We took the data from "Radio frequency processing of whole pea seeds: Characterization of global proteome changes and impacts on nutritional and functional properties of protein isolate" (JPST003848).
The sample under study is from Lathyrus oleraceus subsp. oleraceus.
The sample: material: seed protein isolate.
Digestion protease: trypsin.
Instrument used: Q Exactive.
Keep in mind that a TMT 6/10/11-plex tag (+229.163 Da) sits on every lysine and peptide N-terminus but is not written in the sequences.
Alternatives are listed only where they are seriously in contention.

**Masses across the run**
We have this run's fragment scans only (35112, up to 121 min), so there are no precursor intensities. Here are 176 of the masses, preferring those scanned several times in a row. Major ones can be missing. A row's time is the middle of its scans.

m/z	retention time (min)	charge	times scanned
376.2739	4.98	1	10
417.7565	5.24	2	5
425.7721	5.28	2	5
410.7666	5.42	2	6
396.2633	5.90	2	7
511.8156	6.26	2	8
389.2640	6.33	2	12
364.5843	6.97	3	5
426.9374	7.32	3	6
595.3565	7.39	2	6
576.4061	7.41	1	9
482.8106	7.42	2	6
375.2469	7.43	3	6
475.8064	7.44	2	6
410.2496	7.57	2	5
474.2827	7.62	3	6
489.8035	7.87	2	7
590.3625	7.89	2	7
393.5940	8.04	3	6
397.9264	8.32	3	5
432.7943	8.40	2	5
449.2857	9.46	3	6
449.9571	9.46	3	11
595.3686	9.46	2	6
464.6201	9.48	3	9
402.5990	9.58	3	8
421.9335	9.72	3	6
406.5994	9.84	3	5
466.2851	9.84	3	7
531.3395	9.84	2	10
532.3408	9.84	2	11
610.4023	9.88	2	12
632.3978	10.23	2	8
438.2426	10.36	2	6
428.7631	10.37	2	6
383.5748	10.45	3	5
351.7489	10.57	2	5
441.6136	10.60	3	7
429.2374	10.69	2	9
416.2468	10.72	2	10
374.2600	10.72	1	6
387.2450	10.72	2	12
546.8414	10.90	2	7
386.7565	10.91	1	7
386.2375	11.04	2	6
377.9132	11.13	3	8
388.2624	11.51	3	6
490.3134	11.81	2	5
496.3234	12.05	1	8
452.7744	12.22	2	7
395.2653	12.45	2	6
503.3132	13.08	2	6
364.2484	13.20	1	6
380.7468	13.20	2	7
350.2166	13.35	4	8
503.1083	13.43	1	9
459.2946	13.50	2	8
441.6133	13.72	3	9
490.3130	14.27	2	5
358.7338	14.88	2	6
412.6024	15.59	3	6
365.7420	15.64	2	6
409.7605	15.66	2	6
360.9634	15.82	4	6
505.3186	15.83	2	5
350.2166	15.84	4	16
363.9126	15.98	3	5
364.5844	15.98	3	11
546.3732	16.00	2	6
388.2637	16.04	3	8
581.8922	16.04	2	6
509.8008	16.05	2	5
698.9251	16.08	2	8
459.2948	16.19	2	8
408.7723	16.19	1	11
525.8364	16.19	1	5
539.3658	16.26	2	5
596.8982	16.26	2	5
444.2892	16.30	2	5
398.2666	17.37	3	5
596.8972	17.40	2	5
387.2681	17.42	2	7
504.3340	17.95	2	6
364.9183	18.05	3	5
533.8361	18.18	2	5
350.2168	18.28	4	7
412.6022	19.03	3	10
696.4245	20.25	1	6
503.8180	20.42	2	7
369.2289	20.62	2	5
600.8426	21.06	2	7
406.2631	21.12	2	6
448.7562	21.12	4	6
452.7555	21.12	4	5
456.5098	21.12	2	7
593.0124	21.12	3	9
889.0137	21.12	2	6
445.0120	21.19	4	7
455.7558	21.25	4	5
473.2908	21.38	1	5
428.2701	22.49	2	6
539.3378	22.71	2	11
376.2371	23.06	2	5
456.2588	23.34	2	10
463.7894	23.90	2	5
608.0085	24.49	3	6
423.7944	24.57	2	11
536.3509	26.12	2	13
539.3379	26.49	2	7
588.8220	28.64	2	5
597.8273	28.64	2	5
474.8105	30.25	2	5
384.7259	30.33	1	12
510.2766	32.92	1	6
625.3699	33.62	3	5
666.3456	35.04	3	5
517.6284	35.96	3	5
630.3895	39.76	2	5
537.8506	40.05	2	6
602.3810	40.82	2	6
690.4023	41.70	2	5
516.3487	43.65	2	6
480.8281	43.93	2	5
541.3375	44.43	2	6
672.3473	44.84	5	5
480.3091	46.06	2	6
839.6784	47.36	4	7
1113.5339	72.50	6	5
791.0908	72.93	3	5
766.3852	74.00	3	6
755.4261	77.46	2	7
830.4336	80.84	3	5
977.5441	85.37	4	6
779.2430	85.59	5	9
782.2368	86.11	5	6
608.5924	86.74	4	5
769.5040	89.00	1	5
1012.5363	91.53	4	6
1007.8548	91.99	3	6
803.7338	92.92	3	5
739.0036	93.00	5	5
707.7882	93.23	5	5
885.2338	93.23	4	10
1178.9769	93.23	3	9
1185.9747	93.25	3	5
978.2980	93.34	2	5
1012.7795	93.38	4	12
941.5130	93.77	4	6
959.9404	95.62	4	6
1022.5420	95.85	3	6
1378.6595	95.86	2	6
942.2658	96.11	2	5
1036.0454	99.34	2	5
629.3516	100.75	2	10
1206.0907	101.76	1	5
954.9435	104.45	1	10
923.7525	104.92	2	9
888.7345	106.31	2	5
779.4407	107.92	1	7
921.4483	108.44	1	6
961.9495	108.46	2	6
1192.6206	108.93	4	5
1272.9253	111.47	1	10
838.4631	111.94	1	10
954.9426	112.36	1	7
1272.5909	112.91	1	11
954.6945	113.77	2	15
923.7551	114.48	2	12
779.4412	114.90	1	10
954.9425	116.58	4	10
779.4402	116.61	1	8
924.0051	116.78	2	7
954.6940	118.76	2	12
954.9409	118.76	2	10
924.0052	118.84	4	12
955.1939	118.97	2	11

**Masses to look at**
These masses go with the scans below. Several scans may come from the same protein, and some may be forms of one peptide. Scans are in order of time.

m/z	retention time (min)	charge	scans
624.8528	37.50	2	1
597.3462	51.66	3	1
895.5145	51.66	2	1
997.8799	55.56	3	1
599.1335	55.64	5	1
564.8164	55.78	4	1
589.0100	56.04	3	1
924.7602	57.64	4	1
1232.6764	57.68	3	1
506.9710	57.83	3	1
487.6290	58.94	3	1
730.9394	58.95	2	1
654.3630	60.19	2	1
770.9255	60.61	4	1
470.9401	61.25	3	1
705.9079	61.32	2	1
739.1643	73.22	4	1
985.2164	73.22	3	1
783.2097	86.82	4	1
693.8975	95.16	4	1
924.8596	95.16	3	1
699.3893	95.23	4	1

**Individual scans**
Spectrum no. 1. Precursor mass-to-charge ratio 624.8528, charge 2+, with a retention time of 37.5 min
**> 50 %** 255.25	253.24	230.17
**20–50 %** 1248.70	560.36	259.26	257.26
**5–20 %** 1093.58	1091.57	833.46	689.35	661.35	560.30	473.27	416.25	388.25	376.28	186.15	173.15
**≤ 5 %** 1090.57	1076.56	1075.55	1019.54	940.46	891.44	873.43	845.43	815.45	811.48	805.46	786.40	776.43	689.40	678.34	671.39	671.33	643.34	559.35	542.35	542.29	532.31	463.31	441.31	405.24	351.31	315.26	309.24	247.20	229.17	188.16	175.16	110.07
Candidate: WGSEPSK
How sure: 0.99
Runners-up: none in contention
Protein: Gfo/Idh/MocA-like oxidoreductase N-terminal domain-containing protein (KIW84_012615, A0A9D5GWY1)
Matched peaks: y1 at 376.28, y2 at 463.31, y3 at 560.36, y4 at 689.40, y5 at 776.43, y6 at 833.46, b1 at 416.25, b2 at 473.27, b3 at 560.30, b4 at 689.35, b5 at 786.40, b6 at 873.43, y3-H2O at 542.35, y4-H2O at 671.39, y6-H2O at 815.45, b3-H2O at 542.29, b4-H2O at 671.33, a1 at 388.25, a3 at 532.31, a4 at 661.35, a6 at 845.43, precursor at 1248.70, intact tag at 230.17

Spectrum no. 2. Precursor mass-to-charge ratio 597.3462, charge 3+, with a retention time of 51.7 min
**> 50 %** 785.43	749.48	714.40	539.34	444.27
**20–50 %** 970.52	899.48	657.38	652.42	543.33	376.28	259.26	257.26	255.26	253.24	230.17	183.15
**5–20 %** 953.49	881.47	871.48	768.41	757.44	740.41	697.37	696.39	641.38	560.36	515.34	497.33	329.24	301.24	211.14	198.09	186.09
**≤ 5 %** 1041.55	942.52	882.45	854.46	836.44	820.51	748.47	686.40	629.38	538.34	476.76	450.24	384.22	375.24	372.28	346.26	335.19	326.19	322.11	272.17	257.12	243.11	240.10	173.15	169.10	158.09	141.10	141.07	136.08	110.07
Candidate: VDVNGANAAPIYK
How sure: 0.99
Runners-up: none in contention
Protein: Glutathione peroxidase (KIW84_070882, A0A9D4ZU59)
Matched peaks: y1 at 376.28, y2 at 539.34, y3 at 652.42, y4 at 749.48, y4++ at 375.24, y5 at 820.51, b1 at 329.24, b2 at 444.27, b3 at 543.33, b4 at 657.38, b5 at 714.40, b6 at 785.43, b7 at 899.48, b8 at 970.52, b9 at 1041.55, b5-H2O at 696.39, b5-NH3 at 697.37, b6-NH3 at 768.41, b7-H2O at 881.47, b7-NH3 at 882.45, b8-NH3 at 953.49, a1 at 301.24, a3 at 515.34, a4 at 629.38, a5 at 686.40, a6 at 757.44, a7 at 871.48, a8 at 942.52, int(AP-CO) at 141.10, int(AN-CO) at 158.09, int(AP) at 169.10, int(PI-CO) at 183.15, int(AN) at 186.09, int(PI) at 211.14, int(NGA) at 243.11, int(ANA) at 257.12, imm Y at 136.08, intact tag at 230.17

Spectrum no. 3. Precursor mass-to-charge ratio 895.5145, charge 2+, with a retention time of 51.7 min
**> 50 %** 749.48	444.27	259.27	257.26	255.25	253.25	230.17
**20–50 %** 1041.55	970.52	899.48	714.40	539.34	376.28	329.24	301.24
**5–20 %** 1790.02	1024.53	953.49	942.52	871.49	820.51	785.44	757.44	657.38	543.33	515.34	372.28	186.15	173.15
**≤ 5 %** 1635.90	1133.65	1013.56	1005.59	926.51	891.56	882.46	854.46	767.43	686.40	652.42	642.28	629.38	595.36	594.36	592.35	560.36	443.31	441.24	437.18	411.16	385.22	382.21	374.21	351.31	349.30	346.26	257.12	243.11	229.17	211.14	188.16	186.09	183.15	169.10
Same neutral mass as scan 2, at another charge and at about the same time. The peaks in common include that scan's b7, b8, b9, y1, y2, y3, y4 and y5.
Candidate: VDVNGANAAPIYK
How sure: 0.99
Runners-up: none in contention
Protein: Glutathione peroxidase (KIW84_070882, A0A9D4ZU59)
Matched peaks: y1 at 376.28, y2 at 539.34, y3 at 652.42, y4 at 749.48, y5 at 820.51, y6 at 891.56, y7 at 1005.59, y9 at 1133.65, b1 at 329.24, b2 at 444.27, b3 at 543.33, b4 at 657.38, b5 at 714.40, b6 at 785.44, b7 at 899.48, b8 at 970.52, b9 at 1041.55, b7-NH3 at 882.46, b8-NH3 at 953.49, b9-NH3 at 1024.53, a1 at 301.24, a3 at 515.34, a4 at 629.38, a5 at 686.40, a6 at 757.44, a7 at 871.49, a8 at 942.52, a9 at 1013.56, precursor at 1790.02, int(AP) at 169.10, int(PI-CO) at 183.15, int(AN) at 186.09, int(PI) at 211.14, int(NGA) at 243.11, int(ANA) at 257.12, int(PIY) at 374.21, intact tag at 230.17

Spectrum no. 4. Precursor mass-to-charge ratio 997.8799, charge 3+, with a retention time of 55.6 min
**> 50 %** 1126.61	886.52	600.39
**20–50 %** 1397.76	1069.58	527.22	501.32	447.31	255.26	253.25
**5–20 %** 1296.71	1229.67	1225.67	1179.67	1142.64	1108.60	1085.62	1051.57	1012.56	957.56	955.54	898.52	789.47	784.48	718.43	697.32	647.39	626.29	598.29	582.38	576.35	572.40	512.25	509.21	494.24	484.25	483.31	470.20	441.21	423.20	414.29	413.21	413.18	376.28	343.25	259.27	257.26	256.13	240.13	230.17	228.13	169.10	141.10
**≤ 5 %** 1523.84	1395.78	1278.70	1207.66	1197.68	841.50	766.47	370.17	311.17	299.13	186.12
Candidate: LASVPSGGGGGGVAVGAAPASGGAAPAAAEAK
How sure: 0.99
Runners-up: none in contention
Protein: a variant or close relative of Uncharacterized protein (KIW84_057178, A0A9D5AMG1)
Matched peaks: y1 at 376.28, y2 at 447.31, y3 at 576.35, y4 at 647.39, y5 at 718.43, y6 at 789.47, y7 at 886.52, y8 at 957.56, y10 at 1085.62, y11 at 1142.64, y12 at 1229.67, y14 at 1397.76, b1 at 343.25, b2 at 414.29, b3 at 501.32, b4 at 600.39, b6 at 784.48, b7 at 841.50, b8 at 898.52, b9 at 955.54, b10 at 1012.56, b11 at 1069.58, b12 at 1126.61, b13 at 1225.67, b14 at 1296.71, b15 at 1395.78, b17 at 1523.84, b3-H2O at 483.31, b4-H2O at 582.38, b6-H2O at 766.47, b11-H2O at 1051.57, b12-H2O at 1108.60, b13-H2O at 1207.66, b14-H2O at 1278.70, a4 at 572.40, a13 at 1197.68, int(AP-CO) at 141.10, int(AP) at 169.10, int(GVA) at 228.13, int(AAP) at 240.13, int(PAS) at 256.13, int(PSGG) at 299.13, int(AAPA) at 311.17, int(PASGG) at 370.17, int(PSGGGG) at 413.18, int(PASGGA) at 441.21, intact tag at 230.17

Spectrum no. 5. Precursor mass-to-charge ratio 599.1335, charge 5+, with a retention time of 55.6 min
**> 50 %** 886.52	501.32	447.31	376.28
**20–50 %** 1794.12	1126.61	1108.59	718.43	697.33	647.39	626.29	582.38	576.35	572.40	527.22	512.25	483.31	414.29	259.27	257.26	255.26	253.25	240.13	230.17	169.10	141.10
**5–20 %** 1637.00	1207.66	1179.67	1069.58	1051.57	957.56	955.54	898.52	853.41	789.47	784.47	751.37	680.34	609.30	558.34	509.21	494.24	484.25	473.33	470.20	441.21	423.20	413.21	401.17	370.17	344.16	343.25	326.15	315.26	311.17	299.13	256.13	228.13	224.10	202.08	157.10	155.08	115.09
Same neutral mass as scan 4, at another charge and at about the same time. Recurring here: that scan's y1, y2, y3, y4, y5, y6, y7 and y8.
Candidate: LASVPSGGGGGGVAVGAAPASGGAAPAAAEAK
How sure: 0.99
Runners-up: none in contention
Protein: a variant or close relative of Uncharacterized protein (KIW84_057178, A0A9D5AMG1)
Matched peaks: y1 at 376.28, y2 at 447.31, y3 at 576.35, y4 at 647.39, y5 at 718.43, y6 at 789.47, y7 at 886.52, y8 at 957.56, b1 at 343.25, b2 at 414.29, b3 at 501.32, b6 at 784.47, b8 at 898.52, b9 at 955.54, b11 at 1069.58, b12 at 1126.61, y3-H2O at 558.34, b3-H2O at 483.31, b4-H2O at 582.38, b11-H2O at 1051.57, b12-H2O at 1108.59, b13-H2O at 1207.66, a1 at 315.26, a3 at 473.33, int(AP-CO) at 141.10, int(GV) at 157.10, int(AP) at 169.10, int(SGG) at 202.08, int(GVA) at 228.13, int(AAP) at 240.13, int(PAS) at 256.13, int(PSGG) at 299.13, int(AAPA) at 311.17, int(PASGG) at 370.17, int(PASGGA) at 441.21, intact tag at 230.17

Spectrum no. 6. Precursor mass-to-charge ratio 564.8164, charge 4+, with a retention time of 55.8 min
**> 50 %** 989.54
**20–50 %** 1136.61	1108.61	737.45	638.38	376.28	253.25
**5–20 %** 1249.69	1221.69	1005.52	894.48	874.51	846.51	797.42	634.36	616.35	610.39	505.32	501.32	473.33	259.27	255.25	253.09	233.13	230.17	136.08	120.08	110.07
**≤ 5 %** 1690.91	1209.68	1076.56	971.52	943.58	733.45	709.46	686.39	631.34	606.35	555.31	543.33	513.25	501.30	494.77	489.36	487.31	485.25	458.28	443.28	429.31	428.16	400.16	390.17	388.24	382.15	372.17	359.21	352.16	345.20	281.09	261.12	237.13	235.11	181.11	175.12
Candidate: GTLHVHDFIIPYEEK
How sure: 0.99
Runners-up: none in contention
Protein: Gfo/Idh/MocA-like oxidoreductase N-terminal domain-containing protein (KIW84_012615, A0A9D5GWY1)
Matched peaks: y1 at 376.28, y2 at 505.32, y3 at 634.36, y4 at 797.42, y5 at 894.48, b2 at 388.24, b3 at 501.32, b4 at 638.38, b5 at 737.45, b6 at 874.51, b7 at 989.54, b8 at 1136.61, b9 at 1249.69, y2-H2O at 487.31, y3-H2O at 616.35, b7-H2O at 971.52, a3 at 473.33, a4 at 610.39, a5 at 709.46, a6 at 846.51, a8 at 1108.61, a9 at 1221.69, int(PY-CO) at 233.13, int(HV) at 237.13, int(HD) at 253.09, int(PY) at 261.12, int(VHD) at 352.16, int(PYE) at 390.17, int(HDF) at 400.16, int(HDFI) at 513.25, imm H at 110.07, imm F at 120.08, imm Y at 136.08, intact tag at 230.17

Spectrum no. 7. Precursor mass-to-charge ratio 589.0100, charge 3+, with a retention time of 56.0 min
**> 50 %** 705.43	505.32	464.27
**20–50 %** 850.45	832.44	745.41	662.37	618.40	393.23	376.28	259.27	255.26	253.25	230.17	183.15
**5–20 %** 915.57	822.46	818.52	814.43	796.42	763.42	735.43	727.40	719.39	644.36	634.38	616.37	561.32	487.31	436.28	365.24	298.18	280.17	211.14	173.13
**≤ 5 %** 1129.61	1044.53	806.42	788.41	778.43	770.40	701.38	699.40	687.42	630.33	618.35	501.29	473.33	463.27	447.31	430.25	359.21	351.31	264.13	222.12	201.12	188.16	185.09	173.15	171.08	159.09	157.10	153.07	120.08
Candidate: YAPTTSPLSIEK
How sure: 0.99
Runners-up: none in contention
Protein: Glutathione peroxidase (KIW84_070882, A0A9D4ZU59)
Matched peaks: y1 at 376.28, y2 at 505.32, y3 at 618.40, y4 at 705.43, y5 at 818.52, y6 at 915.57, b1 at 393.23, b2 at 464.27, b3 at 561.32, b4 at 662.37, b5 at 763.42, b6 at 850.45, y2-H2O at 487.31, y4-H2O at 687.42, b4-H2O at 644.36, b5-H2O at 745.41, b6-H2O at 832.44, b9-H2O at 1129.61, a1 at 365.24, a2 at 436.28, a4 at 634.38, a5 at 735.43, a6 at 822.46, int(SP-CO) at 157.10, int(LS-CO) at 173.13, int(PL-CO) at 183.15, int(SP) at 185.09, int(LS) at 201.12, int(PL) at 211.14, int(SPL-H2O) at 280.17, int(SPL) at 298.18, intact tag at 230.17

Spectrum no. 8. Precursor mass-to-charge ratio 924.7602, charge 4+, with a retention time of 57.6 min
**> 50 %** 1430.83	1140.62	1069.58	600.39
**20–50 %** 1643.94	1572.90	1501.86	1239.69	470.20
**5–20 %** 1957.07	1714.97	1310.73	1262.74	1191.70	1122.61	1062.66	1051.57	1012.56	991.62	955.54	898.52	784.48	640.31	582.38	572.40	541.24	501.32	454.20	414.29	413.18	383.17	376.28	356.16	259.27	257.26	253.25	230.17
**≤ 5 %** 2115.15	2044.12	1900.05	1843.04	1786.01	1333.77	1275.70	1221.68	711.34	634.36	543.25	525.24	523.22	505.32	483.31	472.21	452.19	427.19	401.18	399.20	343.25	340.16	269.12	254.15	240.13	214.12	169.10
Candidate: LASVPSGGGGGAVALSAASGGGAAAAAPAAEAKEEK
How sure: 0.99
Runners-up: none in contention
Protein: Uncharacterized protein (KIW84_057178, A0A9D5AMG1)
Matched peaks: y1 at 376.28, y2 at 505.32, y3 at 634.36, y4 at 991.62, y5 at 1062.66, y6 at 1191.70, y7 at 1262.74, y8 at 1333.77, y9 at 1430.83, y10 at 1501.86, y11 at 1572.90, y12 at 1643.94, y13 at 1714.97, y14 at 1786.01, y15 at 1843.04, y16 at 1900.05, y17 at 1957.07, y18 at 2044.12, y19 at 2115.15, b1 at 343.25, b2 at 414.29, b3 at 501.32, b4 at 600.39, b6 at 784.48, b8 at 898.52, b9 at 955.54, b10 at 1012.56, b11 at 1069.58, b12 at 1140.62, b13 at 1239.69, b14 at 1310.73, b3-H2O at 483.31, b4-H2O at 582.38, b11-H2O at 1051.57, b12-H2O at 1122.61, b13-H2O at 1221.68, a4 at 572.40, int(AP) at 169.10, int(AAA) at 214.12, int(AAP) at 240.13, int(PSGGG) at 356.16, int(PSGGGG) at 413.18, intact tag at 230.17

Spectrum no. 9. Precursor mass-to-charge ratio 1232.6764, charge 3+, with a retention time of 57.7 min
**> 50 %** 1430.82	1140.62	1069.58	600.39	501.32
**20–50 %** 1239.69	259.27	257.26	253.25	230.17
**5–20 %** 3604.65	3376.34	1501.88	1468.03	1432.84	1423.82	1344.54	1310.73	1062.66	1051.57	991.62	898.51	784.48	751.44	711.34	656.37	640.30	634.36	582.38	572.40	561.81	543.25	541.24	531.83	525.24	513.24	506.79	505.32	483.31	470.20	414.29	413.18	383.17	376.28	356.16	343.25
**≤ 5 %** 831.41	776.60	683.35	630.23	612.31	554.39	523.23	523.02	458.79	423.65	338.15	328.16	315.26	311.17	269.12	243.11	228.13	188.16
Same neutral mass as scan 8, at another charge and at about the same time. Recurring here: scan 8's b13, b14, y1, y2, y3, y4, y5 and y9.
Candidate: LASVPSGGGGGAVALSAASGGGAAAAAPAAEAKEEK
How sure: 0.99
Runners-up: none in contention
Protein: Uncharacterized protein (KIW84_057178, A0A9D5AMG1)
Matched peaks: y1 at 376.28, y2 at 505.32, y3 at 634.36, y4 at 991.62, y5 at 1062.66, y5++ at 531.83, y9 at 1430.82, y10++ at 751.44, b1 at 343.25, b2 at 414.29, b3 at 501.32, b4 at 600.39, b6 at 784.48, b8 at 898.51, b11 at 1069.58, b12 at 1140.62, b13 at 1239.69, b14 at 1310.73, b15 at 1423.82, b3-H2O at 483.31, b4-H2O at 582.38, b11-H2O at 1051.57, a1 at 315.26, a4 at 572.40, int(GAV) at 228.13, int(GGGA) at 243.11, int(AAAP) at 311.17, int(PSGGG) at 356.16, int(PSGGGG) at 413.18, intact tag at 230.17

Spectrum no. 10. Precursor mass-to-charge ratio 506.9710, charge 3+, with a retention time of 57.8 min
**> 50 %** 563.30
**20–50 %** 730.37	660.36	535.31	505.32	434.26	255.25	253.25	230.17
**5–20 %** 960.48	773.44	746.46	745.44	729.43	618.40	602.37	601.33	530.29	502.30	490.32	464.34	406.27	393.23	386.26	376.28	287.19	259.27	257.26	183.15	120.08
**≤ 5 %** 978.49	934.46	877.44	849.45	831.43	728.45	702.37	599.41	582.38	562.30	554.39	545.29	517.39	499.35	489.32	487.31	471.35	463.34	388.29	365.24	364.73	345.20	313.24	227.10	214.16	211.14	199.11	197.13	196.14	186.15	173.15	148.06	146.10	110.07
Candidate: GFEPIQIKE
How sure: 0.99
Runners-up: none in contention
Protein: Gfo/Idh/MocA-like oxidoreductase N-terminal domain-containing protein (KIW84_012615, A0A9D5GWY1)
Matched peaks: y1 at 148.06, y2 at 505.32, y3 at 618.40, y4 at 746.46, b1 at 287.19, b2 at 434.26, b3 at 563.30, b4 at 660.36, b5 at 773.44, y2-H2O at 487.31, y4-H2O at 728.45, y4-NH3 at 729.43, y4-H2O++ at 364.73, b3-H2O at 545.29, a2 at 406.27, a3 at 535.31, a5 at 745.44, int(PI-CO) at 183.15, int(EP-CO) at 199.11, int(PI) at 211.14, int(EP) at 227.10, int(IK) at 471.35, int(QIK) at 599.41, imm F at 120.08, intact tag at 230.17
Likely also present: YHAEFTPLFSPEK, charge 4, m/z 506.78; its peaks: y1 at 376.28, b2 at 530.29, b3 at 601.33, y3 at 602.37, b4 at 730.37, b5 at 877.44, b6 at 978.49

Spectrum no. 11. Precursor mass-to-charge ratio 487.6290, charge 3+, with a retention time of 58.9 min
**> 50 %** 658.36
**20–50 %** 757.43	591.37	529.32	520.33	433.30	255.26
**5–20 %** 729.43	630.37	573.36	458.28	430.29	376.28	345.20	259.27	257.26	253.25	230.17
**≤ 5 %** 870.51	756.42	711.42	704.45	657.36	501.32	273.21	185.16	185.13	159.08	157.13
Candidate: DIAEVIASGK
How sure: 0.99
Runners-up: none in contention
Protein: a variant or close relative of Uncharacterized protein (KIW84_057178, A0A9D5AMG1)
Matched peaks: y1 at 376.28, y2 at 433.30, y3 at 520.33, y4 at 591.37, y5 at 704.45, b1 at 345.20, b2 at 458.28, b3 at 529.32, b4 at 658.36, b5 at 757.43, b6 at 870.51, y4-H2O at 573.36, a2 at 430.29, a3 at 501.32, a4 at 630.37, a5 at 729.43, int(IA-CO) at 157.13, int(AS) at 159.08, int(IA) at 185.13, intact tag at 230.17

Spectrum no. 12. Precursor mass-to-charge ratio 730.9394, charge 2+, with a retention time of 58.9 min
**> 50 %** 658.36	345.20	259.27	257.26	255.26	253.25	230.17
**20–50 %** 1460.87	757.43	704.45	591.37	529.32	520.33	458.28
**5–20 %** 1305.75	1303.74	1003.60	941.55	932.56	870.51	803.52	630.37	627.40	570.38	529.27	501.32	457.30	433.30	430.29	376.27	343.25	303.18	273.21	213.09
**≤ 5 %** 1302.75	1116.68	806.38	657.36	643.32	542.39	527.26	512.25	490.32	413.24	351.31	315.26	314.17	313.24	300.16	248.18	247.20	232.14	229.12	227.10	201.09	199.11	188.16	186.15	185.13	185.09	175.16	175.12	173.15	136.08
Same neutral mass as scan 11, at another charge and at about the same time. Shared peaks include scan 11's b4, b5, b6, y1, y2, y3, y4 and y5.
Candidate: DIAEVIASGK
How sure: 0.99
Runners-up: none in contention
Protein: a variant or close relative of Uncharacterized protein (KIW84_057178, A0A9D5AMG1)
Matched peaks: y1 at 376.27, y2 at 433.30, y3 at 520.33, y4 at 591.37, y5 at 704.45, y6 at 803.52, y7 at 932.56, y8 at 1003.60, y9 at 1116.68, b1 at 345.20, b2 at 458.28, b3 at 529.32, b4 at 658.36, b5 at 757.43, b6 at 870.51, b7 at 941.55, a2 at 430.29, a3 at 501.32, a4 at 630.37, precursor at 1460.87, int(IA) at 185.13, int(AE) at 201.09, int(EV) at 229.12, int(AEV) at 300.16, int(IAE) at 314.17, int(IAEV) at 413.24, intact tag at 230.17

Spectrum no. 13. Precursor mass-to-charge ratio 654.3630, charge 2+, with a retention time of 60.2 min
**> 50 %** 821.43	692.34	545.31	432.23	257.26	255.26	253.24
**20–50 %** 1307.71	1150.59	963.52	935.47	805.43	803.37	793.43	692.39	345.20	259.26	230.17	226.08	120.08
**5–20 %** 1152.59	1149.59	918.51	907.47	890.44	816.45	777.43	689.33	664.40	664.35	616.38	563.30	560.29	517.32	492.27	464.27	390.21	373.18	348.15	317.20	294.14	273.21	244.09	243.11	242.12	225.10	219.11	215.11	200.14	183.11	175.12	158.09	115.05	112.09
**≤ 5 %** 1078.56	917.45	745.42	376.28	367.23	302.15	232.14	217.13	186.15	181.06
Candidate: DFAELIASGR
How sure: 0.99
Runners-up: none in contention
Protein: Uncharacterized protein (KIW84_057178, A0A9D5AMG1)
Matched peaks: y1 at 175.12, y2 at 232.14, y4 at 390.21, y6 at 616.38, y7 at 745.42, y8 at 816.45, y9 at 963.52, b1 at 345.20, b2 at 492.27, b3 at 563.30, b4 at 692.34, b5 at 805.43, b6 at 918.51, y1-NH3 at 158.09, y2-NH3 at 215.11, y3-NH3 at 302.15, y4-NH3 at 373.18, a1 at 317.20, a2 at 464.27, a4 at 664.35, a5 at 777.43, precursor at 1307.71, int(FAE) at 348.15, imm R-NH3 at 112.09, imm F at 120.08, intact tag at 230.17

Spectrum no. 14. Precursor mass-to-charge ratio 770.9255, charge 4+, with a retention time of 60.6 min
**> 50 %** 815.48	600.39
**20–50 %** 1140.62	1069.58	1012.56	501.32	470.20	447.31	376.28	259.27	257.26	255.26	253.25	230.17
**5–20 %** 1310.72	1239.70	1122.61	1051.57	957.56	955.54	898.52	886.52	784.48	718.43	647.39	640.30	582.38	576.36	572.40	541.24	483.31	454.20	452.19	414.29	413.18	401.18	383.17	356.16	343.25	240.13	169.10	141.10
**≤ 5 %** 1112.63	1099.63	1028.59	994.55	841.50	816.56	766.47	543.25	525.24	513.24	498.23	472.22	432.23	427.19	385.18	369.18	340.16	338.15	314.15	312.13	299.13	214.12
Compared with scan 9, the neutral mass is about 615.33 Da lighter. The peaks in common include that scan's b4, b6, b8, b11, b12, b13, b14 and y1. Shifted by that mass: scan 9's y5 to 447.31 (y2 here), y9 to 815.48 (y6 here).
Candidate: LASVPSGGGGGAVALSAASGGGAAAAAPAAEAK
How sure: 0.99
Runners-up: none in contention
Protein: Uncharacterized protein (KIW84_057178, A0A9D5AMG1)
Matched peaks: y1 at 376.28, y2 at 447.31, y3 at 576.36, y4 at 647.39, y5 at 718.43, y6 at 815.48, y7 at 886.52, y8 at 957.56, y9 at 1028.59, y10 at 1099.63, b1 at 343.25, b2 at 414.29, b3 at 501.32, b4 at 600.39, b6 at 784.48, b7 at 841.50, b8 at 898.52, b9 at 955.54, b10 at 1012.56, b11 at 1069.58, b12 at 1140.62, b13 at 1239.70, b14 at 1310.72, b3-H2O at 483.31, b4-H2O at 582.38, b6-H2O at 766.47, b10-H2O at 994.55, b11-H2O at 1051.57, b12-H2O at 1122.61, a4 at 572.40, a12 at 1112.63, int(AP-CO) at 141.10, int(AP) at 169.10, int(AAA) at 214.12, int(AAP) at 240.13, int(PSGG) at 299.13, int(PSGGG) at 356.16, int(PAAE) at 369.18, int(PSGGGG) at 413.18, intact tag at 230.17

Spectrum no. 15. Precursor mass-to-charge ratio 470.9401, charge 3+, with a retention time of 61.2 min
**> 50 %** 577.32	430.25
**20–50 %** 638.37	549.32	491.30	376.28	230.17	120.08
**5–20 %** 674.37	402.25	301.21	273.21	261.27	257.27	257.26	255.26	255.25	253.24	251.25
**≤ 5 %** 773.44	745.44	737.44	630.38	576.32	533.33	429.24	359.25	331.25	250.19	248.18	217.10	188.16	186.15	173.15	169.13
Candidate: AEFPVFDK
How sure: 0.99
Runners-up: none in contention
Protein: Glutathione peroxidase (KIW84_070882, A0A9D4ZU59)
Matched peaks: y1 at 376.28, y2 at 491.30, y3 at 638.37, y4 at 737.44, b1 at 301.21, b2 at 430.25, b3 at 577.32, b4 at 674.37, b5 at 773.44, y1-NH3 at 359.25, a1 at 273.21, a2 at 402.25, a3 at 549.32, a5 at 745.44, imm F at 120.08, intact tag at 230.17

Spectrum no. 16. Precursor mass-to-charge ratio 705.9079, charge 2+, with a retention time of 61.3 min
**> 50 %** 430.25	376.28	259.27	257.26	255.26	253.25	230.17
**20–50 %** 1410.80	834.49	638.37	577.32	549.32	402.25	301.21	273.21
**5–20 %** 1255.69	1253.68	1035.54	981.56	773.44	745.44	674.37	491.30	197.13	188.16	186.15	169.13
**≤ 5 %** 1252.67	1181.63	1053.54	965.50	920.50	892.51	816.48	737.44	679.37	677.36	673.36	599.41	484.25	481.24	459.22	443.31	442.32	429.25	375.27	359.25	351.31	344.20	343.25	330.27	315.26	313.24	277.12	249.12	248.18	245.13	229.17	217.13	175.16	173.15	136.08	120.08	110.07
The same neutral mass as scan 15, at another charge and at about the same time. Shared peaks include scan 15's b2, b3, b4, b5, y1, y2, y3 and y4.
Candidate: AEFPVFDK
How sure: 0.99
Runners-up: none in contention
Protein: Glutathione peroxidase (KIW84_070882, A0A9D4ZU59)
Matched peaks: y1 at 376.28, y2 at 491.30, y3 at 638.37, y4 at 737.44, y5 at 834.49, y6 at 981.56, b1 at 301.21, b2 at 430.25, b3 at 577.32, b4 at 674.37, b5 at 773.44, b6 at 920.50, b7 at 1035.54, y1-NH3 at 359.25, y5-H2O at 816.48, a1 at 273.21, a2 at 402.25, a3 at 549.32, a5 at 745.44, a6 at 892.51, precursor at 1410.80, int(PV-CO) at 169.13, int(PV) at 197.13, int(FP-CO) at 217.13, int(FP) at 245.13, int(EF-CO) at 249.12, int(EF) at 277.12, int(FPV) at 344.20, int(PVFD) at 459.22, imm F at 120.08, intact tag at 230.17

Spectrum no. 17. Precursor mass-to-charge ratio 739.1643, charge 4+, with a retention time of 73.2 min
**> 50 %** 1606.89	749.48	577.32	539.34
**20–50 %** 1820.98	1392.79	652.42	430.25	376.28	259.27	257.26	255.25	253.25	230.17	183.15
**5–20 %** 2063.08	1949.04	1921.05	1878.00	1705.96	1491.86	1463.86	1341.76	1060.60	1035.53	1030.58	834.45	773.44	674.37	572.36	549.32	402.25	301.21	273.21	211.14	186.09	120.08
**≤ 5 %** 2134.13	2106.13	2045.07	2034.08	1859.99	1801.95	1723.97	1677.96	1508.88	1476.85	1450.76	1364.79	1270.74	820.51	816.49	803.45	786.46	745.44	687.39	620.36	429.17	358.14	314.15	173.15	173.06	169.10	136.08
Compared with scan 2, this peptide measures about 1163.61 Da heavier. Recurring here: that scan's y1, y2, y3, y4 and y5. Moved by the same mass: scan 2's b4 to 1820.98 (b12 here), b5 to 1878.00 (b13 here), b6 to 1949.04 (b14 here), b7 to 2063.08 (b15 here), b8 to 2134.13 (b16 here).
Candidate: AEFPVFDKVDVN[Deamidated]GANAAPIYK
How sure: 0.95
Runners-up: none in contention
Protein: Glutathione peroxidase (KIW84_070882, A0A9D4ZU59)
Matched peaks: y1 at 376.28, y2 at 539.34, y3 at 652.42, y4 at 749.48, y5 at 820.51, b1 at 301.21, b2 at 430.25, b3 at 577.32, b4 at 674.37, b5 at 773.44, b7 at 1035.53, b8 at 1392.79, b9 at 1491.86, b10 at 1606.89, b11 at 1705.96, b12 at 1820.98, b13 at 1878.00, b14 at 1949.04, b15 at 2063.08, b16 at 2134.13, b13-H2O at 1859.99, b15-H2O at 2045.07, a1 at 273.21, a2 at 402.25, a3 at 549.32, a5 at 745.44, a8 at 1364.79, a9 at 1463.86, a11 at 1677.96, a14 at 1921.05, a16 at 2106.13, int(AP) at 169.10, int(N[Deamidated]G) at 173.06, int(PI-CO) at 183.15, int(AN) at 186.09, int(PI) at 211.14, int(GANA) at 314.15, int(N[Deamidated]GAN) at 358.14, int(DKV) at 572.36, int(FDK) at 620.36, int(DKVD) at 687.39, int(PVFDK) at 816.49, imm F at 120.08, imm Y at 136.08, intact tag at 230.17

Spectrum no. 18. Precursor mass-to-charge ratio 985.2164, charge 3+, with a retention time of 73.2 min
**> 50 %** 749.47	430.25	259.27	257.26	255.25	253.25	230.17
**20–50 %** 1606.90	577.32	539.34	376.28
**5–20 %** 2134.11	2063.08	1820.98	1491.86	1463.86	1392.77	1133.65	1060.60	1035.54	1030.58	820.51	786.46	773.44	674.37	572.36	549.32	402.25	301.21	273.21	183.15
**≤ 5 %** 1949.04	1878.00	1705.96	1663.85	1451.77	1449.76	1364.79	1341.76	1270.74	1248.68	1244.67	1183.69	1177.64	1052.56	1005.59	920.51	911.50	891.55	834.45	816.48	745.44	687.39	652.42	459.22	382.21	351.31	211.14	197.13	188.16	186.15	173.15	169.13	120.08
The same neutral mass as scan 17, in a different charge state and at about the same time. The peaks in common include scan 17's b14, b15, b16, y1, y2, y3, y4 and y5.
Candidate: AEFPVFDKVDVN[Deamidated]GANAAPIYK
How sure: 0.99
Runners-up: none in contention
Protein: Glutathione peroxidase (KIW84_070882, A0A9D4ZU59)
Matched peaks: y1 at 376.28, y2 at 539.34, y3 at 652.42, y4 at 749.47, y5 at 820.51, y6 at 891.55, y7 at 1005.59, y9 at 1133.65, y10 at 1248.68, b1 at 301.21, b2 at 430.25, b3 at 577.32, b4 at 674.37, b5 at 773.44, b6 at 920.51, b7 at 1035.54, b9 at 1491.86, b10 at 1606.90, b11 at 1705.96, b12 at 1820.98, b13 at 1878.00, b14 at 1949.04, b15 at 2063.08, b16 at 2134.11, a1 at 273.21, a2 at 402.25, a3 at 549.32, a5 at 745.44, a9 at 1463.86, int(PV-CO) at 169.13, int(PI-CO) at 183.15, int(PV) at 197.13, int(PI) at 211.14, int(PVFD) at 459.22, int(DKV) at 572.36, int(DKVD) at 687.39, int(PVFDK) at 816.48, imm F at 120.08, intact tag at 230.17

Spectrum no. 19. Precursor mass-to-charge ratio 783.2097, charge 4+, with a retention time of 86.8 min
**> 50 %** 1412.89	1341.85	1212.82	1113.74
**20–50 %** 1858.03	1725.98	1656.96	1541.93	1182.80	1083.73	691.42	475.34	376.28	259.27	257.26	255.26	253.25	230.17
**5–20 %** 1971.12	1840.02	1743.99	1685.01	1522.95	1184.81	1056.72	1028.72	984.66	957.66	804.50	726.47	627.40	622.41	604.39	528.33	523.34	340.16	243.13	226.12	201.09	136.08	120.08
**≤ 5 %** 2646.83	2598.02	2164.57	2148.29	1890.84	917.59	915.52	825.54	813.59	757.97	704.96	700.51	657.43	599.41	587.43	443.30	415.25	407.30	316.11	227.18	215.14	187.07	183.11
Candidate: KILGSVGVEAEDSNIELLLSEVK
How sure: 0.99
Runners-up: none in contention
Protein: Uncharacterized protein (KIW84_057178, A0A9D5AMG1)
Matched peaks: y1 at 376.28, y2 at 475.34, y3 at 604.39, y4 at 691.42, y5 at 804.50, y6 at 917.59, b1 at 587.43, b2 at 700.51, b3 at 813.59, b3++ at 407.30, b5 at 957.66, b6 at 1056.72, b7 at 1113.74, b9 at 1341.85, b10 at 1412.89, b11 at 1541.93, b12 at 1656.96, b13 at 1743.99, b14 at 1858.03, b15 at 1971.12, b13-H2O at 1725.98, b14-H2O at 1840.02, a6 at 1028.72, int(EA) at 201.09, int(IE-CO) at 215.14, int(IL) at 227.18, int(IE) at 243.13, int(AED) at 316.11, intact tag at 230.17

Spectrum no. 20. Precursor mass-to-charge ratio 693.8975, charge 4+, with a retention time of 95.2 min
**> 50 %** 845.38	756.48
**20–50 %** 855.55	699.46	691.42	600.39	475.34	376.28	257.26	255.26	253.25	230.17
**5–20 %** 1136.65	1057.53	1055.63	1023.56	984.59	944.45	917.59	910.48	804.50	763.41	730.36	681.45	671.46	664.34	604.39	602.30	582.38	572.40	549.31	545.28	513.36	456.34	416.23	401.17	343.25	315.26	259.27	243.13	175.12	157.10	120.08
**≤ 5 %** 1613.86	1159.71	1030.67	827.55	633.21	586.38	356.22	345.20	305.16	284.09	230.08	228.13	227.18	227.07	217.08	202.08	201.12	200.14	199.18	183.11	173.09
Against scan 19, the neutral mass is about 357.25 Da lighter. Shared peaks include that scan's y1, y2, y3, y4, y5 and y6. Moved by the same mass: that scan's b2 to 343.25 (b1 here), b3 to 456.34 (b2 here), b5 to 600.39 (b4 here), b6 to 699.46 (b5 here), b7 to 756.48 (b6 here).
Candidate: ILGSVGVEAEDSNIELLLSEVK
How sure: 0.99
Runners-up: none in contention
Protein: Uncharacterized protein (KIW84_057178, A0A9D5AMG1)
Matched peaks: y1 at 376.28, y2 at 475.34, y3 at 604.39, y4 at 691.42, y5 at 804.50, y6 at 917.59, y7 at 1030.67, y8 at 1159.71, b1 at 343.25, b2 at 456.34, b3 at 513.36, b4 at 600.39, b5 at 699.46, b6 at 756.48, b7 at 855.55, b8 at 984.59, b9 at 1055.63, b14 at 1613.86, y3-H2O at 586.38, b4-H2O at 582.38, b5-H2O at 681.45, a1 at 315.26, a4 at 572.40, a5 at 671.46, a7 at 827.55, int(VG) at 157.10, int(LS-H2O) at 183.11, int(LL-CO) at 199.18, int(NI-CO) at 200.14, int(LS) at 201.12, int(SN) at 202.08, int(SE) at 217.08, int(LL) at 227.18, int(NI) at 228.13, int(IE) at 243.13, int(IEL) at 356.22, intact tag at 230.17
Likely also present: DAEGQDVLLFVDNIFR, charge 3, m/z 694.04; its peaks: y1 at 175.12, b2 at 416.23, b3 at 545.28, y4 at 549.31, b4 at 602.30, y5 at 664.34, b5 at 730.36, y6 at 763.41, b6 at 845.38, y7 at 910.48, b7 at 944.45, y8 at 1023.56, b8 at 1057.53, y9 at 1136.65

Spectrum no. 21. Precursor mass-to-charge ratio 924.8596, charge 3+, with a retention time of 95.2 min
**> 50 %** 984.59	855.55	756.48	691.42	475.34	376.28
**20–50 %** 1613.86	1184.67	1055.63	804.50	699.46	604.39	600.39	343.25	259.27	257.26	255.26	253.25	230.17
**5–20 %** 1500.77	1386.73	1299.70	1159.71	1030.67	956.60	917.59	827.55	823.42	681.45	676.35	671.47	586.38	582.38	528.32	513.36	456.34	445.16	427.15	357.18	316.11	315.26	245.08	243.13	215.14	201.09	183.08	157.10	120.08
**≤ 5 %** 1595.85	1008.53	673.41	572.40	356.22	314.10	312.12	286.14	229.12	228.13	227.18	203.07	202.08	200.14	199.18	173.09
Same neutral mass as scan 20, at another charge and at about the same time. Shared peaks include scan 20's y1, y2, y3, y4, y5, y6, y7 and y8.
Candidate: ILGSVGVEAEDSNIELLLSEVK
How sure: 0.99
Runners-up: none in contention
Protein: Uncharacterized protein (KIW84_057178, A0A9D5AMG1)
Matched peaks: y1 at 376.28, y2 at 475.34, y3 at 604.39, y4 at 691.42, y5 at 804.50, y6 at 917.59, y7 at 1030.67, y8 at 1159.71, b1 at 343.25, b2 at 456.34, b3 at 513.36, b4 at 600.39, b5 at 699.46, b6 at 756.48, b7 at 855.55, b8 at 984.59, b9 at 1055.63, b10 at 1184.67, b11 at 1299.70, b12 at 1386.73, b13 at 1500.77, b14 at 1613.86, y3-H2O at 586.38, y4-H2O at 673.41, b4-H2O at 582.38, b5-H2O at 681.45, b14-H2O at 1595.85, a1 at 315.26, a4 at 572.40, a5 at 671.47, a7 at 827.55, a8 at 956.60, int(VG) at 157.10, int(EA-CO) at 173.09, int(EA-H2O) at 183.08, int(LL-CO) at 199.18, int(NI-CO) at 200.14, int(EA) at 201.09, int(SN) at 202.08, int(DS) at 203.07, int(IE-CO) at 215.14, int(LL) at 227.18, int(NI) at 228.13, int(VE) at 229.12, int(IE) at 243.13, int(ED) at 245.08, int(GVE) at 286.14, int(AED) at 316.11, int(IEL) at 356.22, int(NIE) at 357.18, int(EAED) at 445.16, intact tag at 230.17

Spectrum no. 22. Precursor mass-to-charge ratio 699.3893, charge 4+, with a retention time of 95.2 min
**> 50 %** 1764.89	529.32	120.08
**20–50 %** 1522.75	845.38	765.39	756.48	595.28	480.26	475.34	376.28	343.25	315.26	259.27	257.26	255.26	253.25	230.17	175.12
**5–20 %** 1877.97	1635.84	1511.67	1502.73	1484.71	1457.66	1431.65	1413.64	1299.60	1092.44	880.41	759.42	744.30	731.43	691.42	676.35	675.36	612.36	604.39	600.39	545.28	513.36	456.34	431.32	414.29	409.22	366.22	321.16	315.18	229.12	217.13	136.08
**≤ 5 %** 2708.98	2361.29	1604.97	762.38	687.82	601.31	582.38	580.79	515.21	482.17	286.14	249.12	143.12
Relative to scan 20, the neutral mass is about 21.97 Da heavier. Recurring here: scan 20's b2, b3, b4, b6, y1, y2, y3 and y4. Shifted by that mass: that scan's b14 to 1635.84.
Candidate: ILGSVGVEAEDSNIELLLSEVK and a sodium ion in place of a proton (+21.982 Da), position not fixed by the fragments
How sure: 0.90
Runners-up: none in contention
Protein: Uncharacterized protein (KIW84_057178, A0A9D5AMG1)
Matched peaks: y1 at 376.28, y2 at 475.34, y3 at 604.39, y4 at 691.42, b1 at 343.25, b2 at 456.34, b3 at 513.36, b4 at 600.39, b6 at 756.48, b13 at 1522.75, b14 at 1635.84, b15 at 1764.89, b16 at 1877.97, b4-H2O at 582.38, a1 at 315.26, int(GVE) at 286.14, intact tag at 230.17

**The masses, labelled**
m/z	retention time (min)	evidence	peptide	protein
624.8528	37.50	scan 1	WGSEPSK	Gfo/Idh/MocA-like oxidoreductase N-terminal domain-containing protein (A0A9D5GWY1)
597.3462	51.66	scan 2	VDVNGANAAPIYK	Glutathione peroxidase (A0A9D4ZU59)
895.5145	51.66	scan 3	VDVNGANAAPIYK	Glutathione peroxidase (A0A9D4ZU59)
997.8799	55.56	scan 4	LASVPSGGGGGGVAVGAAPASGGAAPAAAEAK	a variant or close relative of Uncharacterized protein (A0A9D5AMG1)
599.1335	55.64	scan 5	LASVPSGGGGGGVAVGAAPASGGAAPAAAEAK	a variant or close relative of Uncharacterized protein (A0A9D5AMG1)
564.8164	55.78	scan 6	GTLHVHDFIIPYEEK	Gfo/Idh/MocA-like oxidoreductase N-terminal domain-containing protein (A0A9D5GWY1)
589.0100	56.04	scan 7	YAPTTSPLSIEK	Glutathione peroxidase (A0A9D4ZU59)
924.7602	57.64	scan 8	LASVPSGGGGGAVALSAASGGGAAAAAPAAEAKEEK	Uncharacterized protein (A0A9D5AMG1)
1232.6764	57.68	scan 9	LASVPSGGGGGAVALSAASGGGAAAAAPAAEAKEEK	Uncharacterized protein (A0A9D5AMG1)
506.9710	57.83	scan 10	GFEPIQIKE	Gfo/Idh/MocA-like oxidoreductase N-terminal domain-containing protein (A0A9D5GWY1)
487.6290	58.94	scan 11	DIAEVIASGK	a variant or close relative of Uncharacterized protein (A0A9D5AMG1)
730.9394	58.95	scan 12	DIAEVIASGK	a variant or close relative of Uncharacterized protein (A0A9D5AMG1)
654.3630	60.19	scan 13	DFAELIASGR	Uncharacterized protein (A0A9D5AMG1)
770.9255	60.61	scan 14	LASVPSGGGGGAVALSAASGGGAAAAAPAAEAK	Uncharacterized protein (A0A9D5AMG1)
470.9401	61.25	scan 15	AEFPVFDK	Glutathione peroxidase (A0A9D4ZU59)
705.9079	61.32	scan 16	AEFPVFDK	Glutathione peroxidase (A0A9D4ZU59)
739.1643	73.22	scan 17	AEFPVFDKVDVN[Deamidated]GANAAPIYK	Glutathione peroxidase (A0A9D4ZU59)
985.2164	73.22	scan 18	AEFPVFDKVDVN[Deamidated]GANAAPIYK	Glutathione peroxidase (A0A9D4ZU59)
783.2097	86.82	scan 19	KILGSVGVEAEDSNIELLLSEVK	Uncharacterized protein (A0A9D5AMG1)
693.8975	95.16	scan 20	ILGSVGVEAEDSNIELLLSEVK	Uncharacterized protein (A0A9D5AMG1)
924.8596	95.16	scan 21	ILGSVGVEAEDSNIELLLSEVK	Uncharacterized protein (A0A9D5AMG1)
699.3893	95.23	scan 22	ILGSVGVEAEDSNIELLLSEVK with a sodium ion in place of a proton (+21.982 Da); the site is not settled	Uncharacterized protein (A0A9D5AMG1)

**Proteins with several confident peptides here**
- Scans 1, 6 and 10: 3 peptides of Gfo/Idh/MocA-like oxidoreductase N-terminal domain-containing protein (KIW84_012615, A0A9D5GWY1). These scans cover residues 258-272, 291-297 and 353-361 of its 361 residues.
- Scans 2, 3, 7, 15, 16, 17 and 18: 4 peptides of Glutathione peroxidase (KIW84_070882, A0A9D4ZU59). These scans cover residues 164-184 and 217-228 of its 236 residues.
- Scans 4, 5, 8, 9, 11, 12, 13, 14, 19, 20, 21 and 22: 7 peptides of Uncharacterized protein (KIW84_057178, A0A9D5AMG1) or of its close relatives.